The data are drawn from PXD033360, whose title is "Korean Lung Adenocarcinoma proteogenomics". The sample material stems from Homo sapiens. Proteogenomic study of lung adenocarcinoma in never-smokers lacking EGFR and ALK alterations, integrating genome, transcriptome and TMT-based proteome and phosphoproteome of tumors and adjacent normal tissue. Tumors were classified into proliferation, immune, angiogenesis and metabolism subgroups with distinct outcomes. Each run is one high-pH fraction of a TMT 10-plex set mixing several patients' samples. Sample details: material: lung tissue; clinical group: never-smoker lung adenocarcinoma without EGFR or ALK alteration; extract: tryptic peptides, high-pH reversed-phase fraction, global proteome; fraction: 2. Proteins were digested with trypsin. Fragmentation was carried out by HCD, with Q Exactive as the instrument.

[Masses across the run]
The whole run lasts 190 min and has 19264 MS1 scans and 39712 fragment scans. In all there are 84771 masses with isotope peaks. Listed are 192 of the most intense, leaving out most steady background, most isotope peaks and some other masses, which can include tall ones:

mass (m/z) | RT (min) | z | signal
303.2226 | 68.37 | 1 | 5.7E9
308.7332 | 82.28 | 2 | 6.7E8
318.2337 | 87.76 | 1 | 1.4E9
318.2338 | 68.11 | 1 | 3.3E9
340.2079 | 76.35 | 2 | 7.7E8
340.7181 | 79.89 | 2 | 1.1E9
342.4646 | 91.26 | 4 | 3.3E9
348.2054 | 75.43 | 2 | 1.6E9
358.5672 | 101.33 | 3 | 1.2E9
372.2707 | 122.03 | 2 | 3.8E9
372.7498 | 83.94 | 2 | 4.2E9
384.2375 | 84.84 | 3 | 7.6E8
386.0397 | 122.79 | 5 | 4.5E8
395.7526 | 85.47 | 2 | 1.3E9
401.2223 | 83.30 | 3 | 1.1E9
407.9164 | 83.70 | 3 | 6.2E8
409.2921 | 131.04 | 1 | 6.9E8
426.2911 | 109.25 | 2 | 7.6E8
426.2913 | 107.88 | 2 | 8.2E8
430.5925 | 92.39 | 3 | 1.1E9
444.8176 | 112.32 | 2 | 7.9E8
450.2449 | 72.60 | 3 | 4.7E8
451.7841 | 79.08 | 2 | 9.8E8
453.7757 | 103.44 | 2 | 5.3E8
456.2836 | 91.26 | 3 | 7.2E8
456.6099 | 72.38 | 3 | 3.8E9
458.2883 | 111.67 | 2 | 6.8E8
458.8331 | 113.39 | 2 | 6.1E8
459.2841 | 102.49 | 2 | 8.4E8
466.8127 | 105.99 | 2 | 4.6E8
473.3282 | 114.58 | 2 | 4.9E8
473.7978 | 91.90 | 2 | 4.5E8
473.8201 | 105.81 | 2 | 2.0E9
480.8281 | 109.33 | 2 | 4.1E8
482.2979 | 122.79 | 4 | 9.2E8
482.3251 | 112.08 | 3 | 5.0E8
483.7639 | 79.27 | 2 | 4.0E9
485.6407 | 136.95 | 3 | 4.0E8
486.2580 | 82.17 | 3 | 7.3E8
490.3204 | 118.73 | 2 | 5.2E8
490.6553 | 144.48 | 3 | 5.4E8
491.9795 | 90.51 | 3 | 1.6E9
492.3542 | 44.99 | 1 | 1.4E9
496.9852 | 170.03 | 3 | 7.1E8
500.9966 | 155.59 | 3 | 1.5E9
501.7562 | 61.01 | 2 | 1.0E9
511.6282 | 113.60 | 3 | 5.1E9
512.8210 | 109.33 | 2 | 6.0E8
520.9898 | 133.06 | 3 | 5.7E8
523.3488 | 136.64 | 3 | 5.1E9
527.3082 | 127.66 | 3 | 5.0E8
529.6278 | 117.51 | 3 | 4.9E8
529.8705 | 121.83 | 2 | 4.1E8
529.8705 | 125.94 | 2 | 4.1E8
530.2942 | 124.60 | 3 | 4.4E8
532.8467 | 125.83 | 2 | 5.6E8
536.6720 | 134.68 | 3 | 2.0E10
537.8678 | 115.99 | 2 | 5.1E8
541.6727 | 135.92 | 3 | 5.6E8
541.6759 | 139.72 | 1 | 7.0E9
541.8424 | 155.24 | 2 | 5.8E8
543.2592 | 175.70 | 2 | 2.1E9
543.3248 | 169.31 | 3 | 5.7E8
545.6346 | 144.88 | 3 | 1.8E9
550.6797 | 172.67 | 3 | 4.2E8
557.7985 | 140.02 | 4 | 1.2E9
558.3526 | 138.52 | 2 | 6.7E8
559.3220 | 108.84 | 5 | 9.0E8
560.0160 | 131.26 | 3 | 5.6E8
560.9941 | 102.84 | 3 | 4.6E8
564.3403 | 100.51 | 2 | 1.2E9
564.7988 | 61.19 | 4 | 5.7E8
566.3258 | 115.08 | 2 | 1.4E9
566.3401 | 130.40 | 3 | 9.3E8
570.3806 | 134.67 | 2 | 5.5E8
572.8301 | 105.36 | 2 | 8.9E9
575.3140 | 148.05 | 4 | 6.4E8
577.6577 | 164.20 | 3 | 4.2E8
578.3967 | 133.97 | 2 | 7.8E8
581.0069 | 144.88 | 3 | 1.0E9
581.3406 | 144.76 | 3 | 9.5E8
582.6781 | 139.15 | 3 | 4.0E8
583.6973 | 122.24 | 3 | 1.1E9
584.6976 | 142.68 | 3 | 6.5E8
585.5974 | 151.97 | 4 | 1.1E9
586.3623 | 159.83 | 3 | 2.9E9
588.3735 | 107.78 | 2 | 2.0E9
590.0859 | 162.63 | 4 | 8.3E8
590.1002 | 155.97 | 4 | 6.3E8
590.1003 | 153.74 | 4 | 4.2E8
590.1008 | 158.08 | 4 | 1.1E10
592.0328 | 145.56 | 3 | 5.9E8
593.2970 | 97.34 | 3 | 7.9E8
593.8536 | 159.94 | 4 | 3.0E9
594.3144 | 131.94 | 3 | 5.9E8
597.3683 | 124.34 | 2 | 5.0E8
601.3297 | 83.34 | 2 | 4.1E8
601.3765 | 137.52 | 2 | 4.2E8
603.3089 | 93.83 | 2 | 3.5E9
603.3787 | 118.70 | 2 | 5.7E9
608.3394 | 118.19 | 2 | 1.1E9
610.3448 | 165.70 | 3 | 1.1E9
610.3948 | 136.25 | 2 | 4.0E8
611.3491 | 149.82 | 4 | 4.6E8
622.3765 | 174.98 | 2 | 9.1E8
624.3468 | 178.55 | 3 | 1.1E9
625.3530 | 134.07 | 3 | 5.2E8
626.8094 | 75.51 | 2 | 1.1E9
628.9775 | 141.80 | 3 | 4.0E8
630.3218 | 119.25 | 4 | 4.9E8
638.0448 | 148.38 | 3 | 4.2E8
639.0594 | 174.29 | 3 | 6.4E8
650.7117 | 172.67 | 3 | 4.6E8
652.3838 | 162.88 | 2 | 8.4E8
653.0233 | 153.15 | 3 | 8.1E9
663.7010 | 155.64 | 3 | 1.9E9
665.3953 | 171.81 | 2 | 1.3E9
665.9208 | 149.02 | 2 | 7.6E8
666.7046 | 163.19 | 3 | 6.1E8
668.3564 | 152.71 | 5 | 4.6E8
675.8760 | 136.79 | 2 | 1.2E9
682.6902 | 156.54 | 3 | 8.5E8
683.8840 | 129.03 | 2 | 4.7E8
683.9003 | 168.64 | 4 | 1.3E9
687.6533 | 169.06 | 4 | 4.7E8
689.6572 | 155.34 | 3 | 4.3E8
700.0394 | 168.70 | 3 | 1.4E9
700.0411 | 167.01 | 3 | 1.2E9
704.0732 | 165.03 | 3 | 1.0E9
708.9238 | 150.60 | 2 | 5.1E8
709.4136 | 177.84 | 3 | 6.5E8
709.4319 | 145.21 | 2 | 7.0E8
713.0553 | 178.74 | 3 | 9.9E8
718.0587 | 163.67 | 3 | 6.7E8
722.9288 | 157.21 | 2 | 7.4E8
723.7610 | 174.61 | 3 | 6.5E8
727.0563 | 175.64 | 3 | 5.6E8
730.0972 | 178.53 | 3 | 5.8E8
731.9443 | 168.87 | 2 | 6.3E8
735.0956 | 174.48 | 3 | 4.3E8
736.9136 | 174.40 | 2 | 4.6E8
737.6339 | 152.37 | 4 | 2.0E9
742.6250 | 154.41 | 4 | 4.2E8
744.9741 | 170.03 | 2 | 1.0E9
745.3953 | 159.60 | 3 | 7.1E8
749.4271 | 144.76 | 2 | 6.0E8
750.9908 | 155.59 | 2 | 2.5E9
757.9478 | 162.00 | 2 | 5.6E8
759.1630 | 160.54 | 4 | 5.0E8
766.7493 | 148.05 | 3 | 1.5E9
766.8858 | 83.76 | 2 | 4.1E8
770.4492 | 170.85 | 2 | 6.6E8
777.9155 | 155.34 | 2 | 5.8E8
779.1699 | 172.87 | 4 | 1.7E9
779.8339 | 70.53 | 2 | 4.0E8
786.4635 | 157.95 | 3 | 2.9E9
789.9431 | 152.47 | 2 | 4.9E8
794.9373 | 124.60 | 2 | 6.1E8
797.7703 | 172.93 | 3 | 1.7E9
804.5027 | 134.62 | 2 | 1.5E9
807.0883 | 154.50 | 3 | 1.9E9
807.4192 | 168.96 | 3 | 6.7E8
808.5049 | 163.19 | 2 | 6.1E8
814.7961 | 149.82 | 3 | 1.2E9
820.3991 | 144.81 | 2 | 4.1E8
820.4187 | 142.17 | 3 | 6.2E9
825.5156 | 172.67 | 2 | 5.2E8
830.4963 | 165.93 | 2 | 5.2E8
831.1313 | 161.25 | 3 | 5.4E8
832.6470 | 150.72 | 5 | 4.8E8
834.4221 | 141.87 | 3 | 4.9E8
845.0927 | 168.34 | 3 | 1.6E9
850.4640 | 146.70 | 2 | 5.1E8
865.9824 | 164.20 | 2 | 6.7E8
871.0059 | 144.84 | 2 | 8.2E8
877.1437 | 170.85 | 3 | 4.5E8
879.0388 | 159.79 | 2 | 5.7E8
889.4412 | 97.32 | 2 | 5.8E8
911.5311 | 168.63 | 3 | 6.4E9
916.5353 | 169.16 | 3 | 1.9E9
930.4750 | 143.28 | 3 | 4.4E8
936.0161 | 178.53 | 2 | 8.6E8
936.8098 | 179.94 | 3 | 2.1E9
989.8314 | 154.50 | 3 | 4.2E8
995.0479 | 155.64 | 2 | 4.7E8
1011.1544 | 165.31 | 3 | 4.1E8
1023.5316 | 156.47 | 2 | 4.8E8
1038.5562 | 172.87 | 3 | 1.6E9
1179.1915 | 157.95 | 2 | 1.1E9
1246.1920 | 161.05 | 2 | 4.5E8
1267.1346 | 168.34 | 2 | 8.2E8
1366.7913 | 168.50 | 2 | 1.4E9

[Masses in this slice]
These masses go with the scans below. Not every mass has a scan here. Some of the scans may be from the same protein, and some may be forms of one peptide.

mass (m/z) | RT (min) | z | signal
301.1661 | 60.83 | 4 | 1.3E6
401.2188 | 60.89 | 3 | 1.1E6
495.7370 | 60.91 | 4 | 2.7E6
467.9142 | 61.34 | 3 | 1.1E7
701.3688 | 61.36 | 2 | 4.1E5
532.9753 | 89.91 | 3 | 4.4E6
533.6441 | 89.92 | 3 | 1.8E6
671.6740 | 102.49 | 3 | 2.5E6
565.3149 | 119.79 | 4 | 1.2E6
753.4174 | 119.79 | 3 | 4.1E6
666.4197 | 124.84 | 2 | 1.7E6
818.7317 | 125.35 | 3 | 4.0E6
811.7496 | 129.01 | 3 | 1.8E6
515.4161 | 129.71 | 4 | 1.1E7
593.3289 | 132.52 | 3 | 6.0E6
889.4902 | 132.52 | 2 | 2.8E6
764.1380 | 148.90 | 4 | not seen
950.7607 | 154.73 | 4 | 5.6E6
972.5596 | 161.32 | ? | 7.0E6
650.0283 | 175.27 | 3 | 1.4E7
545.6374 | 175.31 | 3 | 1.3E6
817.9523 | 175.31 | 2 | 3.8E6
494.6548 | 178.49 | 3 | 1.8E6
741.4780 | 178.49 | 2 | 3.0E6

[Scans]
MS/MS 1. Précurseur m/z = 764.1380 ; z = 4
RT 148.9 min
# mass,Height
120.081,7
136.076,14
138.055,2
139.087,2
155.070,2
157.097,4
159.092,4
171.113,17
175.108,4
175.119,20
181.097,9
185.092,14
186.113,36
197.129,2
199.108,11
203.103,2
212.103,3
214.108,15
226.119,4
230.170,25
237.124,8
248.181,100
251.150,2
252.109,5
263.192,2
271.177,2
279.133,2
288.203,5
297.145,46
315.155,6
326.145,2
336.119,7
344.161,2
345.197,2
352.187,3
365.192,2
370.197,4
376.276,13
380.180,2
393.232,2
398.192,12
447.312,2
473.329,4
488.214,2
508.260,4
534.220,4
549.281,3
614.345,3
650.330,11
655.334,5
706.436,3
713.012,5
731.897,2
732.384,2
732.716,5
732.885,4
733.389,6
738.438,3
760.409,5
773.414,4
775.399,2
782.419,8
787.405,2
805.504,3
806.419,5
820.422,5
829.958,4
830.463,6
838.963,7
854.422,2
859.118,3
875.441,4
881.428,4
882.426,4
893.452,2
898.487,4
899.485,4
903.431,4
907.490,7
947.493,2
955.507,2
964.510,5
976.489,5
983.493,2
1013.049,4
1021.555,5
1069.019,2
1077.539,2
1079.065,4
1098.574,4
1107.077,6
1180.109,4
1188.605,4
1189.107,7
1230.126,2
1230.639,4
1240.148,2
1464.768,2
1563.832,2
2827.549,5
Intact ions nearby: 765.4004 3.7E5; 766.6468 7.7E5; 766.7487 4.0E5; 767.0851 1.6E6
Fragment ions: no ion series assigned
Candidates, best first: none found

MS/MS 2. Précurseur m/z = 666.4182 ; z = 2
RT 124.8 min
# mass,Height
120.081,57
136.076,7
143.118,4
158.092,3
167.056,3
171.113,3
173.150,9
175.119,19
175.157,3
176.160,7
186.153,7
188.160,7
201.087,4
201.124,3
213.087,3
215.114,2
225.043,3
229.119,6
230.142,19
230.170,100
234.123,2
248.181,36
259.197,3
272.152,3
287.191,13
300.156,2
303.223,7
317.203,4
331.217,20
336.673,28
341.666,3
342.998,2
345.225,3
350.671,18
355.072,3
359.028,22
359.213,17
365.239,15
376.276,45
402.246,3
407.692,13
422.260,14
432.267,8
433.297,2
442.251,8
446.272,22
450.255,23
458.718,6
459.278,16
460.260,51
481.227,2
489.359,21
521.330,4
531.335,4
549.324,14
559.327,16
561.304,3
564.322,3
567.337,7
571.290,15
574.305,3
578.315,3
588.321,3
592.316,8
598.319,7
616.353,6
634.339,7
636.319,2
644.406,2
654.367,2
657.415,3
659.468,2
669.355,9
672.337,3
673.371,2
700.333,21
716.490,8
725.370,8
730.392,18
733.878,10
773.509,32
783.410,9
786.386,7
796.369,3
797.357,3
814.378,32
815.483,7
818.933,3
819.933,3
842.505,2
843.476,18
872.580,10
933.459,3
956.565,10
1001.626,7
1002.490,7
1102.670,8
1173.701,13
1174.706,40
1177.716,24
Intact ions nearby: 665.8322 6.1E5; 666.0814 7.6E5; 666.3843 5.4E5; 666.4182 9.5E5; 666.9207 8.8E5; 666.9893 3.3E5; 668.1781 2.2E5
Fragment ions: y1 +K(tmt) at 376.276 | y2 +L at 489.359 | y4 +GI at 659.468 | y5 +G at 716.490 | y6 +G at 773.509 | y7 +V at 872.580 | y8 +E at 1001.626 | b1 +(tmt)-T at 331.217 | b2 +E at 460.260 | b3 +V at 559.327 | b4 +G at 616.353 | b5 +G at 673.371 | b6 +G at 730.392 | b7 +I at 843.476 | b8 +L at 956.565 | b2-18 at 442.251 | a1 at 303.223 | a2 at 432.267 | a3 at 531.335 | a7 at 815.483 | precursor-18^2 at 657.415 | whole tag at 230.170
Candidates, best first:
1. (tmt)-TEVGGGILK(tmt) | confident
Protein: Transmembrane protein 51 (TMEM51, Q9NW97)

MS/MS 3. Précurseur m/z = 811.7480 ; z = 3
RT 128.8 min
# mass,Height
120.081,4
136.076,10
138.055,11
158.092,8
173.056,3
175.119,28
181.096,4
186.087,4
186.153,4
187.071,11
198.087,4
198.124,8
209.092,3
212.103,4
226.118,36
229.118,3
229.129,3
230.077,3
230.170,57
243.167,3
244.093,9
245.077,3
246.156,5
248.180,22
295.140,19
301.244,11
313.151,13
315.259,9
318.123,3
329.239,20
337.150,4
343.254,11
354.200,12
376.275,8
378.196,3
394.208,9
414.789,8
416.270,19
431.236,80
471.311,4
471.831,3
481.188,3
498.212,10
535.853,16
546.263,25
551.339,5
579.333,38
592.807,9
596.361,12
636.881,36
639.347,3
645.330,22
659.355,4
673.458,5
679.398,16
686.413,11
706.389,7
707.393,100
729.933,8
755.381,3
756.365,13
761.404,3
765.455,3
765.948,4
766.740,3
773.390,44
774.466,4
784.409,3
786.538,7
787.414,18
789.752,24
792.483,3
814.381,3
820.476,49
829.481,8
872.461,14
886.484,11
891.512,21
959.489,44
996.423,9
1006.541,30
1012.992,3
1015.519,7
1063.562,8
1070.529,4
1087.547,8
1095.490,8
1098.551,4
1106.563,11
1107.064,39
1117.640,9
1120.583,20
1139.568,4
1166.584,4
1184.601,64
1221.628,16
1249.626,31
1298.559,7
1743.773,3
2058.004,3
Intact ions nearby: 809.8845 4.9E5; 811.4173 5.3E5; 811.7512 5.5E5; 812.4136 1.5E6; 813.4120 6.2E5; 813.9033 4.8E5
Fragment ions: y1 +R at 175.119 | y2 +A at 246.156 | y4 +GQ at 431.236 | y5 +D at 546.263 | y6 +V at 645.330 | y7 +Q at 773.390 | y8 +V at 872.461 | y9 +S at 959.489 | y10 +Q at 1087.547 | y11 +P at 1184.601 | y11^2 at 592.807 | b1 +(tmt)-V at 329.239 | b2 +S at 416.270 | b3 +Y at 579.333 | b4 +Q at 707.393 | b5 +L at 820.476 | b6 +A at 891.512 | b7 +D at 1006.541 | b8 +G at 1063.562 | b9 +G at 1120.583 | b10 +E at 1249.626 | y1-17 at 158.092 | y2-17 at 229.129 | y7-18 at 755.381 | y7-17 at 756.365 | y7-18^2 at 378.196 | y10-17 at 1070.529 | y11-18 at 1166.584 | a1 at 301.244 | a3 at 551.339 | a4 at 679.398 | a5 at 792.483 | a10 at 1221.628 | internal DG at 173.056 | internal GQ at 186.087 | internal AD at 187.071 | internal PQ-28 at 198.124 | internal PQ at 226.118 | internal DGG at 230.077 | internal ADG at 244.093 | internal PQS-18 at 295.140 | internal PQS at 313.151 | internal PQSVQV at 639.347 | imm Y at 136.076 | whole tag at 230.170
Candidates, best first:
1. (tmt)-VSYQLADGGEPQSVQVDGQAR | confident
Protein: Tenascin-X (TNXB, P22105)

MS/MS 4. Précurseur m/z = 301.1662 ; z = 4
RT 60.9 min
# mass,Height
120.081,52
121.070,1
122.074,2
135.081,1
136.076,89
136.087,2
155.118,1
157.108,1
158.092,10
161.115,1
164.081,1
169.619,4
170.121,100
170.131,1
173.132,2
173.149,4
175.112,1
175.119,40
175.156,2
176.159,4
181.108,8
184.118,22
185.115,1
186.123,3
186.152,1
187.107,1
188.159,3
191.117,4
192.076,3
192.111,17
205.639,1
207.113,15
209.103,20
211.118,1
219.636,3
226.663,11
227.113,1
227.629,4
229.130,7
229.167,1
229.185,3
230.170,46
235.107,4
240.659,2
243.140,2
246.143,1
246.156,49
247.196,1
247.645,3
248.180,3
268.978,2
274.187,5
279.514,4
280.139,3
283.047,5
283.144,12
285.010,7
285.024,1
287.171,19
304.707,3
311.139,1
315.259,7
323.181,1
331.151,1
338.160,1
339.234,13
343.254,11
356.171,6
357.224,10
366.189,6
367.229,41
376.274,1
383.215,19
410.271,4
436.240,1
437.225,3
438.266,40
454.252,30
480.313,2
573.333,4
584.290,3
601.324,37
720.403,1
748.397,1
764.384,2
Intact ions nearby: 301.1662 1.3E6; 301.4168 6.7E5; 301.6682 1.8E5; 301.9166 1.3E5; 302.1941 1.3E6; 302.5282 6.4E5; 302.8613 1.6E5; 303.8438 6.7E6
Fragment ions: y1 +R at 175.119 | y2 +A at 246.156 | y3 +H at 383.215 | y3^2 at 192.111 | y4 +A at 454.252 | y4^2 at 227.629 | y6 +YF at 764.384 | b1 +(tmt)-H at 367.229 | b1^2 at 184.118 | b2 +A at 438.266 | b2^2 at 219.636 | b3 +Y at 601.324 | b4 +F at 748.397 | y1-18 at 157.108 | y1-17 at 158.092 | y2-17 at 229.130 | y3-17 at 366.189 | y4-18 at 436.240 | y4-17 at 437.225 | y5-17 at 584.290 | a1 at 339.234 | a2 at 410.271 | a3 at 573.333 | a4 at 720.403 | internal AH-28 at 181.108 | internal AY-28 at 207.113 | internal AH at 209.103 | internal AY at 235.107 | internal AHA at 280.139 | internal YF-28 at 283.144 | internal YF at 311.139 | internal FAH at 356.171 | imm F at 120.081 | imm Y at 136.076 | whole tag at 230.170
Candidates, best first:
1. (tmt)-HAYFAHAR | confident
Protein: Crooked neck-like protein 1 (CRNKL1, Q9BZJ0)

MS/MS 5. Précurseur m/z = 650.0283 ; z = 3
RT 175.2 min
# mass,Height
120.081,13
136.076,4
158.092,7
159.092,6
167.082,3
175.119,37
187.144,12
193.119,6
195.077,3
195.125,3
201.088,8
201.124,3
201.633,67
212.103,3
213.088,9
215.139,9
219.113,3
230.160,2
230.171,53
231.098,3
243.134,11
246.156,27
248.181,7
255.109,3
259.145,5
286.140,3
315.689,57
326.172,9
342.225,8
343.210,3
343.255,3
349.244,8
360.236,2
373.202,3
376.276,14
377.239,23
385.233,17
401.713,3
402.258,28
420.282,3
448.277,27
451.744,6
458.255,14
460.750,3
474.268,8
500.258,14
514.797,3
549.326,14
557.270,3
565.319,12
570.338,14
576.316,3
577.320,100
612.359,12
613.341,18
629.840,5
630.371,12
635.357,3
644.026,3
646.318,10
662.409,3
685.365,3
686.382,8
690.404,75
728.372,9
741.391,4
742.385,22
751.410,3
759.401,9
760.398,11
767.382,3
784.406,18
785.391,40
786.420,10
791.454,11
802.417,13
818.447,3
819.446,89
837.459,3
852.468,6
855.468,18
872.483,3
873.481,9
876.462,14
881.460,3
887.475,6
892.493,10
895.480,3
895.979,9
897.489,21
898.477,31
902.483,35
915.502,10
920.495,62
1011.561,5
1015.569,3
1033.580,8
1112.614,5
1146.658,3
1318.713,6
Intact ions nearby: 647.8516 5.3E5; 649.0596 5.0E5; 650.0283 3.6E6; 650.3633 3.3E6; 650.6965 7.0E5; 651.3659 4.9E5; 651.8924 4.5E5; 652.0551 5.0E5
Fragment ions: y1 +R at 175.119 | y2 +A at 246.156 | y3 +R at 402.258 | y3^2 at 201.633 | y4^2 +D at 259.145 | y5 +I at 630.371 | y5^2 at 315.689 | y6^2 +D at 373.202 | y7 +G at 802.417 | y7^2 at 401.713 | y8 +L at 915.502 | y8^2 at 458.255 | y9^2 +I at 514.797 | y10^2 +T at 565.319 | y11^2 +E at 629.840 | y12^2 +L at 686.382 | y14^2 +AE at 786.420 | b1 +(tmt)-F at 377.239 | b2 +A at 448.277 | b3 +E at 577.320 | b4 +L at 690.404 | b5 +E at 819.446 | b6 +T at 920.495 | b7 +I at 1033.580 | b8 +L at 1146.658 | b10 +GD at 1318.713 | y1-17 at 158.092 | y3-17 at 385.233 | y3-17^2 at 193.119 | y4-17 at 500.258 | y5-18 at 612.359 | y5-17 at 613.341 | y6-17 at 728.372 | y7-18 at 784.406 | y7-17 at 785.391 | y8-18 at 897.489 | y8-17 at 898.477 | y9-17 at 1011.561 | y10-17 at 1112.614 | y13-17^2 at 742.385 | b6-18 at 902.483 | b7-18 at 1015.569 | a1 at 349.244 | a2 at 420.282 | a3 at 549.326 | a4 at 662.409 | a5 at 791.454 | a6 at 892.493 | precursor-18^3 at 644.026 | internal TI-28 at 187.144 | internal AE at 201.088 | internal ET-18 at 213.088 | internal TI at 215.139 | internal ET at 231.098 | internal EL at 243.134 | internal LGD at 286.140 | imm F at 120.081 | whole tag at 230.171
Candidates, best first:
1. (tmt)-FAELETILGDIDRAR | confident
Protein: Crooked neck-like protein 1 (CRNKL1, Q9BZJ0)

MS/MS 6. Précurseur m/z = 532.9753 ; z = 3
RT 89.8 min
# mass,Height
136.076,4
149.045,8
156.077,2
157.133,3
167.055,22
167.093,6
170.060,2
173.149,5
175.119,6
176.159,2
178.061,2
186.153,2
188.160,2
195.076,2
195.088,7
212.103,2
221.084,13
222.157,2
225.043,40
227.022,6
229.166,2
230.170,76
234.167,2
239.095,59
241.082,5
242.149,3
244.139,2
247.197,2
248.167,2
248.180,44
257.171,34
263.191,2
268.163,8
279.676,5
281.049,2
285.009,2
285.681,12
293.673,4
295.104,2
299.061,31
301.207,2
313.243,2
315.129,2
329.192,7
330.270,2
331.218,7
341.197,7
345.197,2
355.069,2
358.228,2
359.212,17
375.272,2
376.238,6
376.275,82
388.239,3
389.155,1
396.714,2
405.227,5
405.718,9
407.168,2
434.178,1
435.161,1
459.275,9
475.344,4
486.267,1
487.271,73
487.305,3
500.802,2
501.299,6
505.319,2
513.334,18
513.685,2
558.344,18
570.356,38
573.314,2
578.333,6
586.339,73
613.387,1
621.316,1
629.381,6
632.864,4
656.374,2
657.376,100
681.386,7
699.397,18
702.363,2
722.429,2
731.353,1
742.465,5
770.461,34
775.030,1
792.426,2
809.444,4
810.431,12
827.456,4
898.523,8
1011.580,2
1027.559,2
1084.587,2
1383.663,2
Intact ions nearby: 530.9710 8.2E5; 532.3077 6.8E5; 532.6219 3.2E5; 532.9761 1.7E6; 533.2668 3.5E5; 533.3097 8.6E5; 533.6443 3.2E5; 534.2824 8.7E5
Fragment ions: y1 +K(tmt) at 376.275 | y2 +H at 513.334 | y2^2 at 257.171 | y3 +G at 570.356 | y3^2 at 285.681 | y4 +E at 699.397 | y5 +Q at 827.456 | y7 +AL at 1011.580 | b1 +(tmt)-E at 359.212 | b2 +Q at 487.271 | b3 +V at 586.339 | b4 +A at 657.376 | b5 +L at 770.461 | b6 +Q at 898.523 | b7 +E at 1027.559 | b8 +G at 1084.587 | y4-18 at 681.386 | y4-18^2 at 341.197 | y5-18 at 809.444 | y5-17 at 810.431 | y5-18^2 at 405.227 | y5-17^2 at 405.718 | a1 at 331.218 | a2 at 459.275 | a3 at 558.344 | a4 at 629.381 | a5 at 742.465 | internal GH-28 at 167.093 | internal GH at 195.088 | internal LQ at 242.149 | internal QEG at 315.129 | whole tag at 230.170
Candidates, best first:
1. (tmt)-EQVALQEGHK(tmt) | confident
Protein: Large neutral amino acids transporter small subunit 4 (SLC43A2, Q8N370)

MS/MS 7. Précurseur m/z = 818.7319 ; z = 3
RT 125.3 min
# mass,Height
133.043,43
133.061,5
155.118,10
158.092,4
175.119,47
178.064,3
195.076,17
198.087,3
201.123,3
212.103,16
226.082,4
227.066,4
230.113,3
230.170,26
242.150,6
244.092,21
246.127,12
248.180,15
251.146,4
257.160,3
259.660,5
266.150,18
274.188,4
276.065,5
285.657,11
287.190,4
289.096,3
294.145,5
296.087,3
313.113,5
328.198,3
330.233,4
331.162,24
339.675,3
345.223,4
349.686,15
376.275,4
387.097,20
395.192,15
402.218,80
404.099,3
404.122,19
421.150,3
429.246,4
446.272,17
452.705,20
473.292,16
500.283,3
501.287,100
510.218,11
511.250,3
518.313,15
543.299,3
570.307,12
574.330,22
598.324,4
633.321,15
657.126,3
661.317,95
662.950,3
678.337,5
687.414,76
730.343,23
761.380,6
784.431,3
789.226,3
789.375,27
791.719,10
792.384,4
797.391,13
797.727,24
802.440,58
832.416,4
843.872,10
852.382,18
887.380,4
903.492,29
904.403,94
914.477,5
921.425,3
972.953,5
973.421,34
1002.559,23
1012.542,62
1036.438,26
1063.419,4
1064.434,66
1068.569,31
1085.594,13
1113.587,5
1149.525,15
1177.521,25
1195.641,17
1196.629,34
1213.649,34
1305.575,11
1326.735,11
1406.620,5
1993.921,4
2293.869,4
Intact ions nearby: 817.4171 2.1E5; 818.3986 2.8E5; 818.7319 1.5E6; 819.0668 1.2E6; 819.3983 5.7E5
Fragment ions: y1 +R at 175.119 | y2 +V at 274.188 | y3 +A at 345.223 | y4 +T at 446.272 | y5 +Q at 574.330 | y6 +I at 687.414 | y7 +D at 802.440 | y8 +T at 903.492 | y9 +V at 1002.559 | b1 +(tmt)-G at 287.190 | b2 +D at 402.218 | b3 +V at 501.287 | b4 +C(cam) at 661.317 | b5 +Q at 789.375 | b6 +D at 904.403 | b7 +C(cam) at 1064.434 | b8 +I at 1177.521 | b9 +Q at 1305.575 | y1-17 at 158.092 | y2-17 at 257.160 | y3-17 at 328.198 | y4-17 at 429.246 | y7-18 at 784.431 | y10-64 at 1085.594 | y11-64 at 1213.649 | y12-64 at 1326.735 | b6-17 at 887.380 | a3 at 473.292 | a4 at 633.321 | a5 at 761.380 | a7 at 1036.438 | a8 at 1149.525 | precursor-64^3 at 797.391 | internal VT at 201.123 | internal QT-18 at 212.103 | internal QT at 230.113 | internal IQ at 242.150 | internal QD at 244.092 | internal DC(cam) at 276.065 | internal C(cam)Q at 289.096 | internal C(cam)QD at 404.122 | imm C(cam) at 133.043 | whole tag at 230.170 | precursor-64^3 isotope at 797.727
Candidates, best first:
1. (tmt)-GDVC(cam)QDC(cam)IQM(ox)VTDIQTAVR | fairly confident
Protein: Prosaposin (PSAP, P07602)

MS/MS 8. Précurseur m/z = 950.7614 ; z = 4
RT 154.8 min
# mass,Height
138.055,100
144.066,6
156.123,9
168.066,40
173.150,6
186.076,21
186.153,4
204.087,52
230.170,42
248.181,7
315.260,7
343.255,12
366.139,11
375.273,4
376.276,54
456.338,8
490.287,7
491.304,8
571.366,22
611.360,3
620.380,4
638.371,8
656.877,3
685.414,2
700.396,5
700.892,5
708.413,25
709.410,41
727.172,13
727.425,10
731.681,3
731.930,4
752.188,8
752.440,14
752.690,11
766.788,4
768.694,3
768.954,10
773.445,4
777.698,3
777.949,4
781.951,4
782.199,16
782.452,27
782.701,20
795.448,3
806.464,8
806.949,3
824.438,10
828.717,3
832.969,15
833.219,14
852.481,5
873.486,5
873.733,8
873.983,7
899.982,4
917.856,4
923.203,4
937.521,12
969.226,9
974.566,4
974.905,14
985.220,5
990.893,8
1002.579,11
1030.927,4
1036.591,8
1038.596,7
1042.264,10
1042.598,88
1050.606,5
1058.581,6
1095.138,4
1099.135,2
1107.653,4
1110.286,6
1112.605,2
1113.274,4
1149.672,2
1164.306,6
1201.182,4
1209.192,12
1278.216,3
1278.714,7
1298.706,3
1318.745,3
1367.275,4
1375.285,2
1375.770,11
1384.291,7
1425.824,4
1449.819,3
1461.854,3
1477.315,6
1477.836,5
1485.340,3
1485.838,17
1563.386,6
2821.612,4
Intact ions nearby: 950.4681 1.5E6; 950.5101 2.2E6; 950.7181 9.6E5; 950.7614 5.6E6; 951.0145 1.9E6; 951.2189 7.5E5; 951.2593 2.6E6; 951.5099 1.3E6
Fragment ions: y1 +K(tmt) at 376.276 | y2 +D at 491.304 | y3 +F at 638.371 | y4 +A at 709.410 | y5 +D at 824.438 | y6 +L at 937.521 | y7 +I at 1050.606 | y9^2 +K(tmt)E at 768.954 | b1 +(tmt)-L at 343.255 | b2 +I at 456.338 | b3 +D at 571.366 | b4 +N at 685.414 | b13^2 at 1107.653 | b7-18^2 at 620.380 | b13-17^2 at 1099.135 | a1 at 315.260 | ox HexNAc fragment at 138.055 | ox HexNAc fragment at 144.066 | ox HexNAc-2H2O at 168.066 | ox HexNAc-H2O at 186.076 | ox HexNAc at 204.087 | ox HexHexNAc at 366.139 | Y1^4 at 782.199 | Y2^4 at 832.969 | Y3^4 at 873.486 | Y0^3 at 974.905 | Y1^3 at 1042.598 | Y2^3 at 1110.286 | Y3^3 at 1164.306 | Y0^2 at 1461.854 | Y1^2 at 1563.386 | whole tag at 230.170 | Y1^4 isotope at 782.452 | Y1^4 2nd isotope at 782.701 | Y2^4 isotope at 833.219 | Y3^4 isotope at 873.733 | Y3^4 2nd isotope at 873.983
Candidates, best first:
1. (tmt)-LIDNNK(tmt)TEK(tmt)EILDAFDK(tmt) with an N-glycan of about 876 Da, composition not settled, taking the precursor as the M+1 isotope peak | fairly confident
Protein: Prosaposin (PSAP, P07602)

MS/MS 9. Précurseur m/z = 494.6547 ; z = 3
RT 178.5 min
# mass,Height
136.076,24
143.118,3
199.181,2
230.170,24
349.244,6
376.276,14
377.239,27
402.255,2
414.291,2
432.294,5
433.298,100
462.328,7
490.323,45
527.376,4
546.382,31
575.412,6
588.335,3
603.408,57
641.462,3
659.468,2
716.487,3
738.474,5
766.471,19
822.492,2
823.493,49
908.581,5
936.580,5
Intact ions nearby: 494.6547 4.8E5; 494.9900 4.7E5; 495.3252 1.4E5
Fragment ions: y1 +K(tmt) at 376.276 | y2 +G at 433.298 | y3 +L at 546.382 | y4 +L at 659.468 | y5 +G at 716.487 | b1 +(tmt)-F at 377.239 | b2 +L at 490.323 | b3 +L at 603.408 | b4 +Y at 766.471 | b5 +G at 823.493 | b6 +L at 936.580 | a1 at 349.244 | a2 at 462.328 | a3 at 575.412 | a4 at 738.474 | a6 at 908.581 | imm Y at 136.076 | whole tag at 230.170
Candidates, best first:
1. (tmt)-FLLYGLLGK(tmt) | confident
Protein: Tenascin-X (TNXB, P22105)

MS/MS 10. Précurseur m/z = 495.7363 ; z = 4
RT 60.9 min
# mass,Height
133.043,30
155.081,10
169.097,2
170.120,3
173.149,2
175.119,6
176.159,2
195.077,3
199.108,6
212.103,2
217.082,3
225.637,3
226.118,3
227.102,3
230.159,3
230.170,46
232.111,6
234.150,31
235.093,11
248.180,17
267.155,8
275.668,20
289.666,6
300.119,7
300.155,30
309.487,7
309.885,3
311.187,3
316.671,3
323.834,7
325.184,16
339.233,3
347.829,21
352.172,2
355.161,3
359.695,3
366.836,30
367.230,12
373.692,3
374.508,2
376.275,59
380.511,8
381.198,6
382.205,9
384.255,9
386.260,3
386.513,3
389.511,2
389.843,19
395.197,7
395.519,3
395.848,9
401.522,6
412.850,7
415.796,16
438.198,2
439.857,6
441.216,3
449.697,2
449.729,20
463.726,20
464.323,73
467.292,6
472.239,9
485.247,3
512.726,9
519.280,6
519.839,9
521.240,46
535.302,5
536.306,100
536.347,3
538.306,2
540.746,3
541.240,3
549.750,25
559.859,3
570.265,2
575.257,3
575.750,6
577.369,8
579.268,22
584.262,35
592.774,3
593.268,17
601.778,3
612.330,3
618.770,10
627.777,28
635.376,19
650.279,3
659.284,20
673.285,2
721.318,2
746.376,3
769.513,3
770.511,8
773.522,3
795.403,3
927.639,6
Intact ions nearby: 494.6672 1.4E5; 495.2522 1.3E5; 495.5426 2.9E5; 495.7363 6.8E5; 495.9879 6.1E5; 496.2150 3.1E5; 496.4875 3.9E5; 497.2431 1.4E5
Fragment ions: y1 +K(tmt) at 376.275 | y2 +C(cam) at 536.306 | y3 +V at 635.376 | y4 +C(cam) at 795.403 | b5^2 at 395.197 | b6^2 +H at 463.726 | b6^3 at 309.487 | b7^2 +D at 521.240 | b7^3 at 347.829 | b8^2 +G at 549.750 | b8^3 at 366.836 | b9^2 +S at 593.268 | b9^3 at 395.848 | b10^2 +C(cam) at 673.285 | y2-17 at 519.280 | b4-17 at 612.330 | b7-17^2 at 512.726 | b8-18^2 at 540.746 | b8-17^2 at 541.240 | b9-18^2 at 584.262 | imm C(cam) at 133.043 | whole tag at 230.170
Candidates, best first:
1. (tmt)-GRGEC(cam)HDGSC(cam)VC(cam)K(tmt) | confident
Protein: Tenascin-X (TNXB, P22105)

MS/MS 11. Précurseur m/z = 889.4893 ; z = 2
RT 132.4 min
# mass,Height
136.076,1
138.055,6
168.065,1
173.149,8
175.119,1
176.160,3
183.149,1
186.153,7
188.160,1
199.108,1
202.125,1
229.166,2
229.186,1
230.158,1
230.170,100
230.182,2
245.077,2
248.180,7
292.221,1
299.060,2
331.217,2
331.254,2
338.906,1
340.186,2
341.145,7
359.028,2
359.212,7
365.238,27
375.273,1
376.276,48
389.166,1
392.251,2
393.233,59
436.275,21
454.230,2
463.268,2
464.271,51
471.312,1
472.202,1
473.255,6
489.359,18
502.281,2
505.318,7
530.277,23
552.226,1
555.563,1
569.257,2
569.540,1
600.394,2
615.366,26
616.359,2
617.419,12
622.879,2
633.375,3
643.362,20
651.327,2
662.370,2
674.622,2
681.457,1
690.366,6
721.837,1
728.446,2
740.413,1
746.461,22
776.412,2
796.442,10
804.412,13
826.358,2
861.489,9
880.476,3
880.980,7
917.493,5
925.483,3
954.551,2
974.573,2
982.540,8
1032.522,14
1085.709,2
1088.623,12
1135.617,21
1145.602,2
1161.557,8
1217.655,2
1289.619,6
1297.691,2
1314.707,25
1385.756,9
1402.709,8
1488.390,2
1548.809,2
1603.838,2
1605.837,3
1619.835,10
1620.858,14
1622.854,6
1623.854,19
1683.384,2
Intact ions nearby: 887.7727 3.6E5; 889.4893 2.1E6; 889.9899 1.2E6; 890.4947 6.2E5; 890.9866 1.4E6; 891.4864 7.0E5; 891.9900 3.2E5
Fragment ions: y1 +K(tmt) at 376.276 | y2 +I at 489.359 | y3 +Q at 617.419 | y4 +E at 746.461 | y5 +D at 861.489 | y6 +L at 974.573 | y7 +N at 1088.623 | y8 +E at 1217.655 | y9 +P at 1314.707 | y10 +A at 1385.756 | b1 +(tmt)-Y at 393.233 | b2 +A at 464.271 | b4 +PE at 690.366 | b5 +N at 804.412 | b6 +L at 917.493 | b7 +D at 1032.522 | b8 +E at 1161.557 | b9 +Q at 1289.619 | b10 +I at 1402.709 | y3-17 at 600.394 | y4-18 at 728.446 | y9-17 at 1297.691 | a1 at 365.238 | a2 at 436.275 | a4 at 662.370 | a5 at 776.412 | precursor-17^2 at 880.980 | internal DE at 245.077 | internal PEN at 341.145 | internal PENL at 454.230 | internal ENLD at 472.202 | internal PENLD at 569.257 | imm Y at 136.076 | whole tag at 230.170
Candidates, best first:
1. (tmt)-YAPENLDEQIK(tmt) | confident
Protein: Complex I assembly factor ACAD9, mitochondrial (ACAD9, Q9H845)

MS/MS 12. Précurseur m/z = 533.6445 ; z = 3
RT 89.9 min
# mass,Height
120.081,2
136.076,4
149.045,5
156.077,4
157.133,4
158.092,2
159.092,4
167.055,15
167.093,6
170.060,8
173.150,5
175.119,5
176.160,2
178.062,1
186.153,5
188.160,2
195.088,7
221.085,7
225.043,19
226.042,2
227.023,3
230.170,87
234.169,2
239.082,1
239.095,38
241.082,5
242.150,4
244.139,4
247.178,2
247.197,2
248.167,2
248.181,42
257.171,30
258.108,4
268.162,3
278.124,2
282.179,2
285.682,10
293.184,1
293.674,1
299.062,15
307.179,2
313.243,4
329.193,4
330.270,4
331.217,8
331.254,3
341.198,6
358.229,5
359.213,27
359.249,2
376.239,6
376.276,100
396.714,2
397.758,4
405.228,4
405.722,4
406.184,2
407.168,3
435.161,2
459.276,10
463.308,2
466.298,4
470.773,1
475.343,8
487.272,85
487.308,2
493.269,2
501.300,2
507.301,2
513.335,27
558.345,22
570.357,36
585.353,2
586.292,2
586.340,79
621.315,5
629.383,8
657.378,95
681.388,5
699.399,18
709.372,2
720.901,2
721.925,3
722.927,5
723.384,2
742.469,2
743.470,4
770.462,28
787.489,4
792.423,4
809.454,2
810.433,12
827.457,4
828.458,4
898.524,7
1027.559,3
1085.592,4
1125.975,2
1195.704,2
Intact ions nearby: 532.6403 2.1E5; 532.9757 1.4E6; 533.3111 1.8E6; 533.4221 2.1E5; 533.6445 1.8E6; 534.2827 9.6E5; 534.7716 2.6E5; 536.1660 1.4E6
Fragment ions: y1 +K(tmt) at 376.276 | y2 +H at 513.335 | y2^2 at 257.171 | y3 +G at 570.357 | y3^2 at 285.682 | y4 +E at 699.399 | y5 +Q at 827.457 | y6^2 +L at 470.773 | b1 +(tmt)-E at 359.213 | b2 +Q at 487.272 | b3 +V at 586.340 | b4 +A at 657.378 | b5 +L at 770.462 | b6 +Q at 898.524 | b7 +E at 1027.559 | y1-17 at 359.249 | y4-18 at 681.388 | y4-18^2 at 341.198 | y5-18 at 809.454 | y5-17 at 810.433 | y5-18^2 at 405.228 | y5-17^2 at 405.722 | a1 at 331.217 | a2 at 459.276 | a3 at 558.345 | a4 at 629.383 | a5 at 742.469 | internal GH-28 at 167.093 | internal GH at 195.088 | internal LQ at 242.150 | internal QE at 258.108 | whole tag at 230.170 | a5 isotope at 743.470 | y5 isotope at 828.458
Candidates, best first:
1. (tmt)-EQVALQEGHK(tmt) isolated at M+2 | confident
Protein: Large neutral amino acids transporter small subunit 4 (SLC43A2, Q8N370)

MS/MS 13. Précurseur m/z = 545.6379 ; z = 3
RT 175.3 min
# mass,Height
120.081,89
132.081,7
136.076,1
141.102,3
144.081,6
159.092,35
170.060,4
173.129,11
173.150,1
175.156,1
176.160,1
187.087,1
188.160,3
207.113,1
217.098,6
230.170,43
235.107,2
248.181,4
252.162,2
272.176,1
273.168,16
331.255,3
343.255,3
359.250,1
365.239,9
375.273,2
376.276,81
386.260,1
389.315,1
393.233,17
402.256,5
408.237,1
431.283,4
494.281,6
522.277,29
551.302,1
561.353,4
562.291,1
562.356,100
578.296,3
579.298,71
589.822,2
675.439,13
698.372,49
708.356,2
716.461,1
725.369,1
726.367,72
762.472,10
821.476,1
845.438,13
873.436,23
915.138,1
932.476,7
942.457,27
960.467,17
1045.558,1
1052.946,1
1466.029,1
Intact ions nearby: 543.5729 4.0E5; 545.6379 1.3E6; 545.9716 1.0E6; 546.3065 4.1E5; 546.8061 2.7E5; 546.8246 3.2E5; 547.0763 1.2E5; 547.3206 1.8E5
Fragment ions: y1 +K(tmt) at 376.276 | y2 +W at 562.356 | y3 +L at 675.439 | y4 +S at 762.472 | b1 +(tmt)-Y at 393.233 | b2 +E at 522.277 | b3 +G at 579.298 | b4 +F at 726.367 | b5 +F at 873.436 | b6 +S at 960.467 | y1-17 at 359.250 | y2-17^2 at 273.168 | b4-18 at 708.356 | b6-18 at 942.457 | a1 at 365.239 | a2 at 494.281 | a3 at 551.302 | a4 at 698.372 | a5 at 845.438 | a6 at 932.476 | internal FS-28 at 207.113 | internal FS-18 at 217.098 | internal FS at 235.107 | imm F at 120.081 | imm Y at 136.076 | imm W at 159.092 | whole tag at 230.170
Candidates, best first:
1. (tmt)-YEGFFSLWK(tmt) | confident
Protein: Mitochondrial 2-oxoglutarate/malate carrier protein (SLC25A11, Q02978)

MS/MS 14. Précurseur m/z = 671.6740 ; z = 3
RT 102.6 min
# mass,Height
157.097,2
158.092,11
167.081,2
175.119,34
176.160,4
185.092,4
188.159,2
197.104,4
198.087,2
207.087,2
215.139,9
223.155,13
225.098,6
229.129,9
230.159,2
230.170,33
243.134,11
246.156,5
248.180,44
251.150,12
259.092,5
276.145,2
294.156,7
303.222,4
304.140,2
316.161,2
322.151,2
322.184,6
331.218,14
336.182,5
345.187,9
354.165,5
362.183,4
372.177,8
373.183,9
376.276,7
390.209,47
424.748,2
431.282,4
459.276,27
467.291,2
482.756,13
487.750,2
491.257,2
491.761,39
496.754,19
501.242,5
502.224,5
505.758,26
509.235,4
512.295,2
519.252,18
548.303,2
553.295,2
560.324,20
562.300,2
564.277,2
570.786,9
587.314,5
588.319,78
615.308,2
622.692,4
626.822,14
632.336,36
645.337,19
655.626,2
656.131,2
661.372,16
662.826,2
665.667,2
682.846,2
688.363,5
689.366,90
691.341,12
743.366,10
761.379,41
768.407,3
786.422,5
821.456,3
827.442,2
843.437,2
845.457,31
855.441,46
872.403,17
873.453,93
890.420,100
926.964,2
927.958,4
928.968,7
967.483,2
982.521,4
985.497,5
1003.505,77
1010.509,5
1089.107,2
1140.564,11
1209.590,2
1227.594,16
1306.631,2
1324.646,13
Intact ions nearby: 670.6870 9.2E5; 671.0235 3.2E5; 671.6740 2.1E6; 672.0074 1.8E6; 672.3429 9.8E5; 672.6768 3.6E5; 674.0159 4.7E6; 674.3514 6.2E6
Fragment ions: y1 +R at 175.119 | y2 +A at 246.156 | y4 +GS at 390.209 | y5 +E at 519.252 | y6 +L at 632.336 | y7 +E at 761.379 | y8 +E at 890.420 | y9 +L at 1003.505 | y10 +H at 1140.564 | y10^2 at 570.786 | y11 +S at 1227.594 | y12 +P at 1324.646 | y12^2 at 662.826 | b1 +(tmt)-T at 331.218 | b2 +Q at 459.276 | b3 +E at 588.319 | b4 +T at 689.366 | b5 +P at 786.422 | b6 +S at 873.453 | b7 +H at 1010.509 | b7^2 at 505.758 | b8^2 +L at 562.300 | b9^2 +E at 626.822 | b10^2 +E at 691.341 | y1-17 at 158.092 | y2-17 at 229.129 | y3-17 at 316.161 | y4-17 at 373.183 | y5-18 at 501.242 | y5-17 at 502.224 | y6-17 at 615.308 | y7-18 at 743.366 | y8-18 at 872.403 | y9-18 at 985.497 | y11-18 at 1209.590 | y12-18 at 1306.631 | b5-18 at 768.407 | b6-18 at 855.441 | b7-18^2 at 496.754 | b8-18^2 at 553.295 | a1 at 303.222 | a2 at 431.282 | a3 at 560.324 | a4 at 661.372 | a6 at 845.457 | a7 at 982.521 | precursor-18^3 at 665.667 | internal PS-28 at 157.097 | internal PS-18 at 167.081 | internal PS at 185.092 | internal SH-28 at 197.104 | internal SH-18 at 207.087 | internal LE-28 at 215.139 | internal HL-28 at 223.155 | internal SH at 225.098 | internal LE at 243.134 | internal HL at 251.150 | internal EE at 259.092 | internal PSH-18 at 304.140 | internal PSH at 322.151 | internal LEE-18 at 354.165 | internal LEE at 372.177 | internal HLEE at 509.235 | internal PSHLE at 564.277 | whole tag at 230.170
Candidates, best first:
1. (tmt)-TQETPSHLEELEGSAR | confident
Protein: Tandem C2 domains nuclear protein (TC2N, Q8N9U0)

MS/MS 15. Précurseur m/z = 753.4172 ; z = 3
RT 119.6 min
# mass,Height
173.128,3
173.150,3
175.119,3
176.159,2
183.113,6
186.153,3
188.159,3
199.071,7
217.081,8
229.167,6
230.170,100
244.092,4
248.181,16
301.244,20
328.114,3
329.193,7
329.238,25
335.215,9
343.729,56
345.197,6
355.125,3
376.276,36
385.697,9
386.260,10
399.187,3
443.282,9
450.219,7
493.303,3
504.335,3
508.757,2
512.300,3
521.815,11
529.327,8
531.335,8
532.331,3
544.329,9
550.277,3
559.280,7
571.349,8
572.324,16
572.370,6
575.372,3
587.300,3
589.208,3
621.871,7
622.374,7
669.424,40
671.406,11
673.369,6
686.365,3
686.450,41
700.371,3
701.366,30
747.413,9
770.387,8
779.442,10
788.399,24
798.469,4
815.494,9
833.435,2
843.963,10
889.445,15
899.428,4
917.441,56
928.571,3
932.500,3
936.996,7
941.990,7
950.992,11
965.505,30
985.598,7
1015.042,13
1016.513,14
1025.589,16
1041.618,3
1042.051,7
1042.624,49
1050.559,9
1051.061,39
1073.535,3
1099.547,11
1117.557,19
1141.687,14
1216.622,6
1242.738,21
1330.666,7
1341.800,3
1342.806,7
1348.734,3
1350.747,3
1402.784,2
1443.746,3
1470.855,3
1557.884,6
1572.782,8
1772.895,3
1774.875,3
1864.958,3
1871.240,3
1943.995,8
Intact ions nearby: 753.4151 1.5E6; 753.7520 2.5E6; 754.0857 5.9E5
Fragment ions: y1 +K(tmt) at 376.276 | y4 +PGR at 686.450 | y4^2 at 343.729 | y5 +E at 815.494 | y6 +L at 928.571 | y7 +G at 985.598 | y7^2 at 493.303 | y8 +G at 1042.624 | y8^2 at 521.815 | y9 +V at 1141.687 | y9^2 at 571.349 | y10 +T at 1242.738 | y10^2 at 621.871 | y11 +V at 1341.800 | y11^2 at 671.406 | y12 +E at 1470.855 | y13 +S at 1557.884 | y13^2 at 779.442 | y14^2 +E at 843.963 | y16^2 +GE at 936.996 | y17^2 +G at 965.505 | b1 +(tmt)-V at 329.238 | b2 +G at 386.260 | b3 +G at 443.282 | b4 +E at 572.324 | b5 +E at 701.366 | b6 +S at 788.399 | b7 +E at 917.441 | b8 +V at 1016.513 | b9 +T at 1117.557 | b10 +V at 1216.622 | b12 +GG at 1330.666 | b13 +L at 1443.746 | b14 +E at 1572.782 | b17^2 +PGR at 941.990 | y3-17 at 572.370 | y4-17 at 669.424 | y4-17^2 at 335.215 | y5-17 at 798.469 | y8-17 at 1025.589 | b6-18 at 770.387 | b7-18 at 899.428 | b9-18 at 1099.547 | b17-18 at 1864.958 | a1 at 301.244 | a4 at 544.329 | a5 at 673.369 | a7 at 889.445 | precursor-18^3 at 747.413 | internal ES-18 at 199.071 | internal ES at 217.081 | internal GGE at 244.092 | whole tag at 230.170 | y10^2 isotope at 622.374
Candidates, best first:
1. (tmt)-VGGEESEVTVGGLEPGRK(tmt) | confident
Protein: Tenascin-X (TNXB, P22105)

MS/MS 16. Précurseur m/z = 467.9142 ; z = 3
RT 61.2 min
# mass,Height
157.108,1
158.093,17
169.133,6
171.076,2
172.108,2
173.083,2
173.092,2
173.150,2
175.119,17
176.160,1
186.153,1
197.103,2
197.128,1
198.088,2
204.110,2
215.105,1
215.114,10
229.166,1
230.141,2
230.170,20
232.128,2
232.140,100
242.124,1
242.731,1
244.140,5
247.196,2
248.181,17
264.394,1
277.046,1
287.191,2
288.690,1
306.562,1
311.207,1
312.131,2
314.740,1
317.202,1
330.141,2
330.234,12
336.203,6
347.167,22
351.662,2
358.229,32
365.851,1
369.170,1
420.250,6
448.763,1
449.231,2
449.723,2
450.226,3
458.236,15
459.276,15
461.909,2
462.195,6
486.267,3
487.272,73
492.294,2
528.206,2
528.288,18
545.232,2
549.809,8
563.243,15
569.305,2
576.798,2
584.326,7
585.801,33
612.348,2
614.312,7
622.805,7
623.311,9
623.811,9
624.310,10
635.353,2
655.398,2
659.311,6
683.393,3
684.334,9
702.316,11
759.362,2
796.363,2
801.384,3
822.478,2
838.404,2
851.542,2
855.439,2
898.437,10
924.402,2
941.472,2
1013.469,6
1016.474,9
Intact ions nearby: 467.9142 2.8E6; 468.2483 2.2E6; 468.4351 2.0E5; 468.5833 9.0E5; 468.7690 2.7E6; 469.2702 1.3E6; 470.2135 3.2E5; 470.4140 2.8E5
Fragment ions: y1 +R at 175.119 | y2 +G at 232.140 | y3 +D at 347.167 | y4 +D at 462.195 | y5 +T at 563.243 | y8^2 +PVR at 458.236 | b1 +(tmt)-Q at 358.229 | b2 +E at 487.272 | b3 +P at 584.326 | b4 +V at 683.393 | b5^2 +R at 420.250 | b7^2 +TD at 528.288 | b8^2 +D at 585.801 | b9^2 +G at 614.312 | y1-18 at 157.108 | y1-17 at 158.093 | y2-17 at 215.114 | y3-17 at 330.141 | y5-18 at 545.232 | y6-17 at 702.316 | y6-17^2 at 351.662 | y7-17 at 801.384 | y8-17 at 898.437 | y8-18^2 at 449.231 | y8-17^2 at 449.723 | b8-18^2 at 576.798 | a1 at 330.234 | a2 at 459.276 | a4 at 655.398 | precursor-18^3 at 461.909 | internal PV-28 at 169.133 | internal PV at 197.128 | internal PVRTD at 569.305 | internal PVRTDD at 684.334 | whole tag at 230.170
Candidates, best first:
1. (tmt)-QEPVRTDDGR | confident
Protein: Rho-related GTP-binding protein RhoB (RHOB, P62745)

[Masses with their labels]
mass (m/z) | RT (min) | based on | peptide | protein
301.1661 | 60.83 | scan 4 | (tmt)-HAYFAHAR | CRNKL1
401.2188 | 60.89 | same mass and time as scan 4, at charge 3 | (tmt)-HAYFAHAR | CRNKL1
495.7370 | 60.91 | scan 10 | (tmt)-GRGEC(cam)HDGSC(cam)VC(cam)K(tmt) | TNXB
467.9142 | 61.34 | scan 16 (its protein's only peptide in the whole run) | (tmt)-QEPVRTDDGR | RHOB (rests on one peptide)
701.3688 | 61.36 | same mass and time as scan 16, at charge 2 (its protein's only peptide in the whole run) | (tmt)-QEPVRTDDGR | RHOB (rests on one peptide)
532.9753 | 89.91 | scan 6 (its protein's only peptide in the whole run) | (tmt)-EQVALQEGHK(tmt) | SLC43A2 (rests on one peptide)
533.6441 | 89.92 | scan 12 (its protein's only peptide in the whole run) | (tmt)-EQVALQEGHK(tmt) isolated at M+2 | SLC43A2 (rests on one peptide)
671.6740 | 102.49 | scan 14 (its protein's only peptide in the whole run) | (tmt)-TQETPSHLEELEGSAR | TC2N (rests on one peptide)
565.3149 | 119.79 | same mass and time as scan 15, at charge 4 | (tmt)-VGGEESEVTVGGLEPGRK(tmt) | TNXB
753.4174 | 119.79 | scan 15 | (tmt)-VGGEESEVTVGGLEPGRK(tmt) | TNXB
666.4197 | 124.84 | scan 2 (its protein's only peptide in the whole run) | (tmt)-TEVGGGILK(tmt) | TMEM51 (rests on one peptide)
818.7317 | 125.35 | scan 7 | (tmt)-GDVC(cam)QDC(cam)IQM(ox)VTDIQTAVR | PSAP
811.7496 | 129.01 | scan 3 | (tmt)-VSYQLADGGEPQSVQVDGQAR | TNXB
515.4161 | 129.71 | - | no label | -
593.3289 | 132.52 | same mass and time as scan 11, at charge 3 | (tmt)-YAPENLDEQIK(tmt) | ACAD9
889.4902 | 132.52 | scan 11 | (tmt)-YAPENLDEQIK(tmt) | ACAD9
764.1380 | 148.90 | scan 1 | no label | -
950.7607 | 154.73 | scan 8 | (tmt)-LIDNNK(tmt)TEK(tmt)EILDAFDK(tmt), glycosylated (about 876 Da of glycan, composition uncertain), taking the precursor as the M+1 isotope peak | PSAP
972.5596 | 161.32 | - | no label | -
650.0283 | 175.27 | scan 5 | (tmt)-FAELETILGDIDRAR | CRNKL1
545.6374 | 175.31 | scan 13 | (tmt)-YEGFFSLWK(tmt) | SLC25A11
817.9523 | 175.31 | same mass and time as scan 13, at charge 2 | (tmt)-YEGFFSLWK(tmt) | SLC25A11
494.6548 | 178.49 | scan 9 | (tmt)-FLLYGLLGK(tmt) | TNXB
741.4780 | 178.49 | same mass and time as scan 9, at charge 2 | (tmt)-FLLYGLLGK(tmt) | TNXB

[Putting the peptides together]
- Scans 3, 9, 10 and 15: 4 peptides of Tenascin-X (TNXB, P22105). These scans cover residues 725-737, 1739-1747, 2141-2158 and 3788-3808 of its 4244 residues.
- Scans 4 and 5: 2 peptides of Crooked neck-like protein 1 (CRNKL1, Q9BZJ0). These scans cover residues 389-396 and 646-660 of its 848 residues.
- Scans 7 and 8: 2 peptides of Prosaposin (PSAP, P07602). These scans cover residues 195-213 and 328-344 of its 524 residues.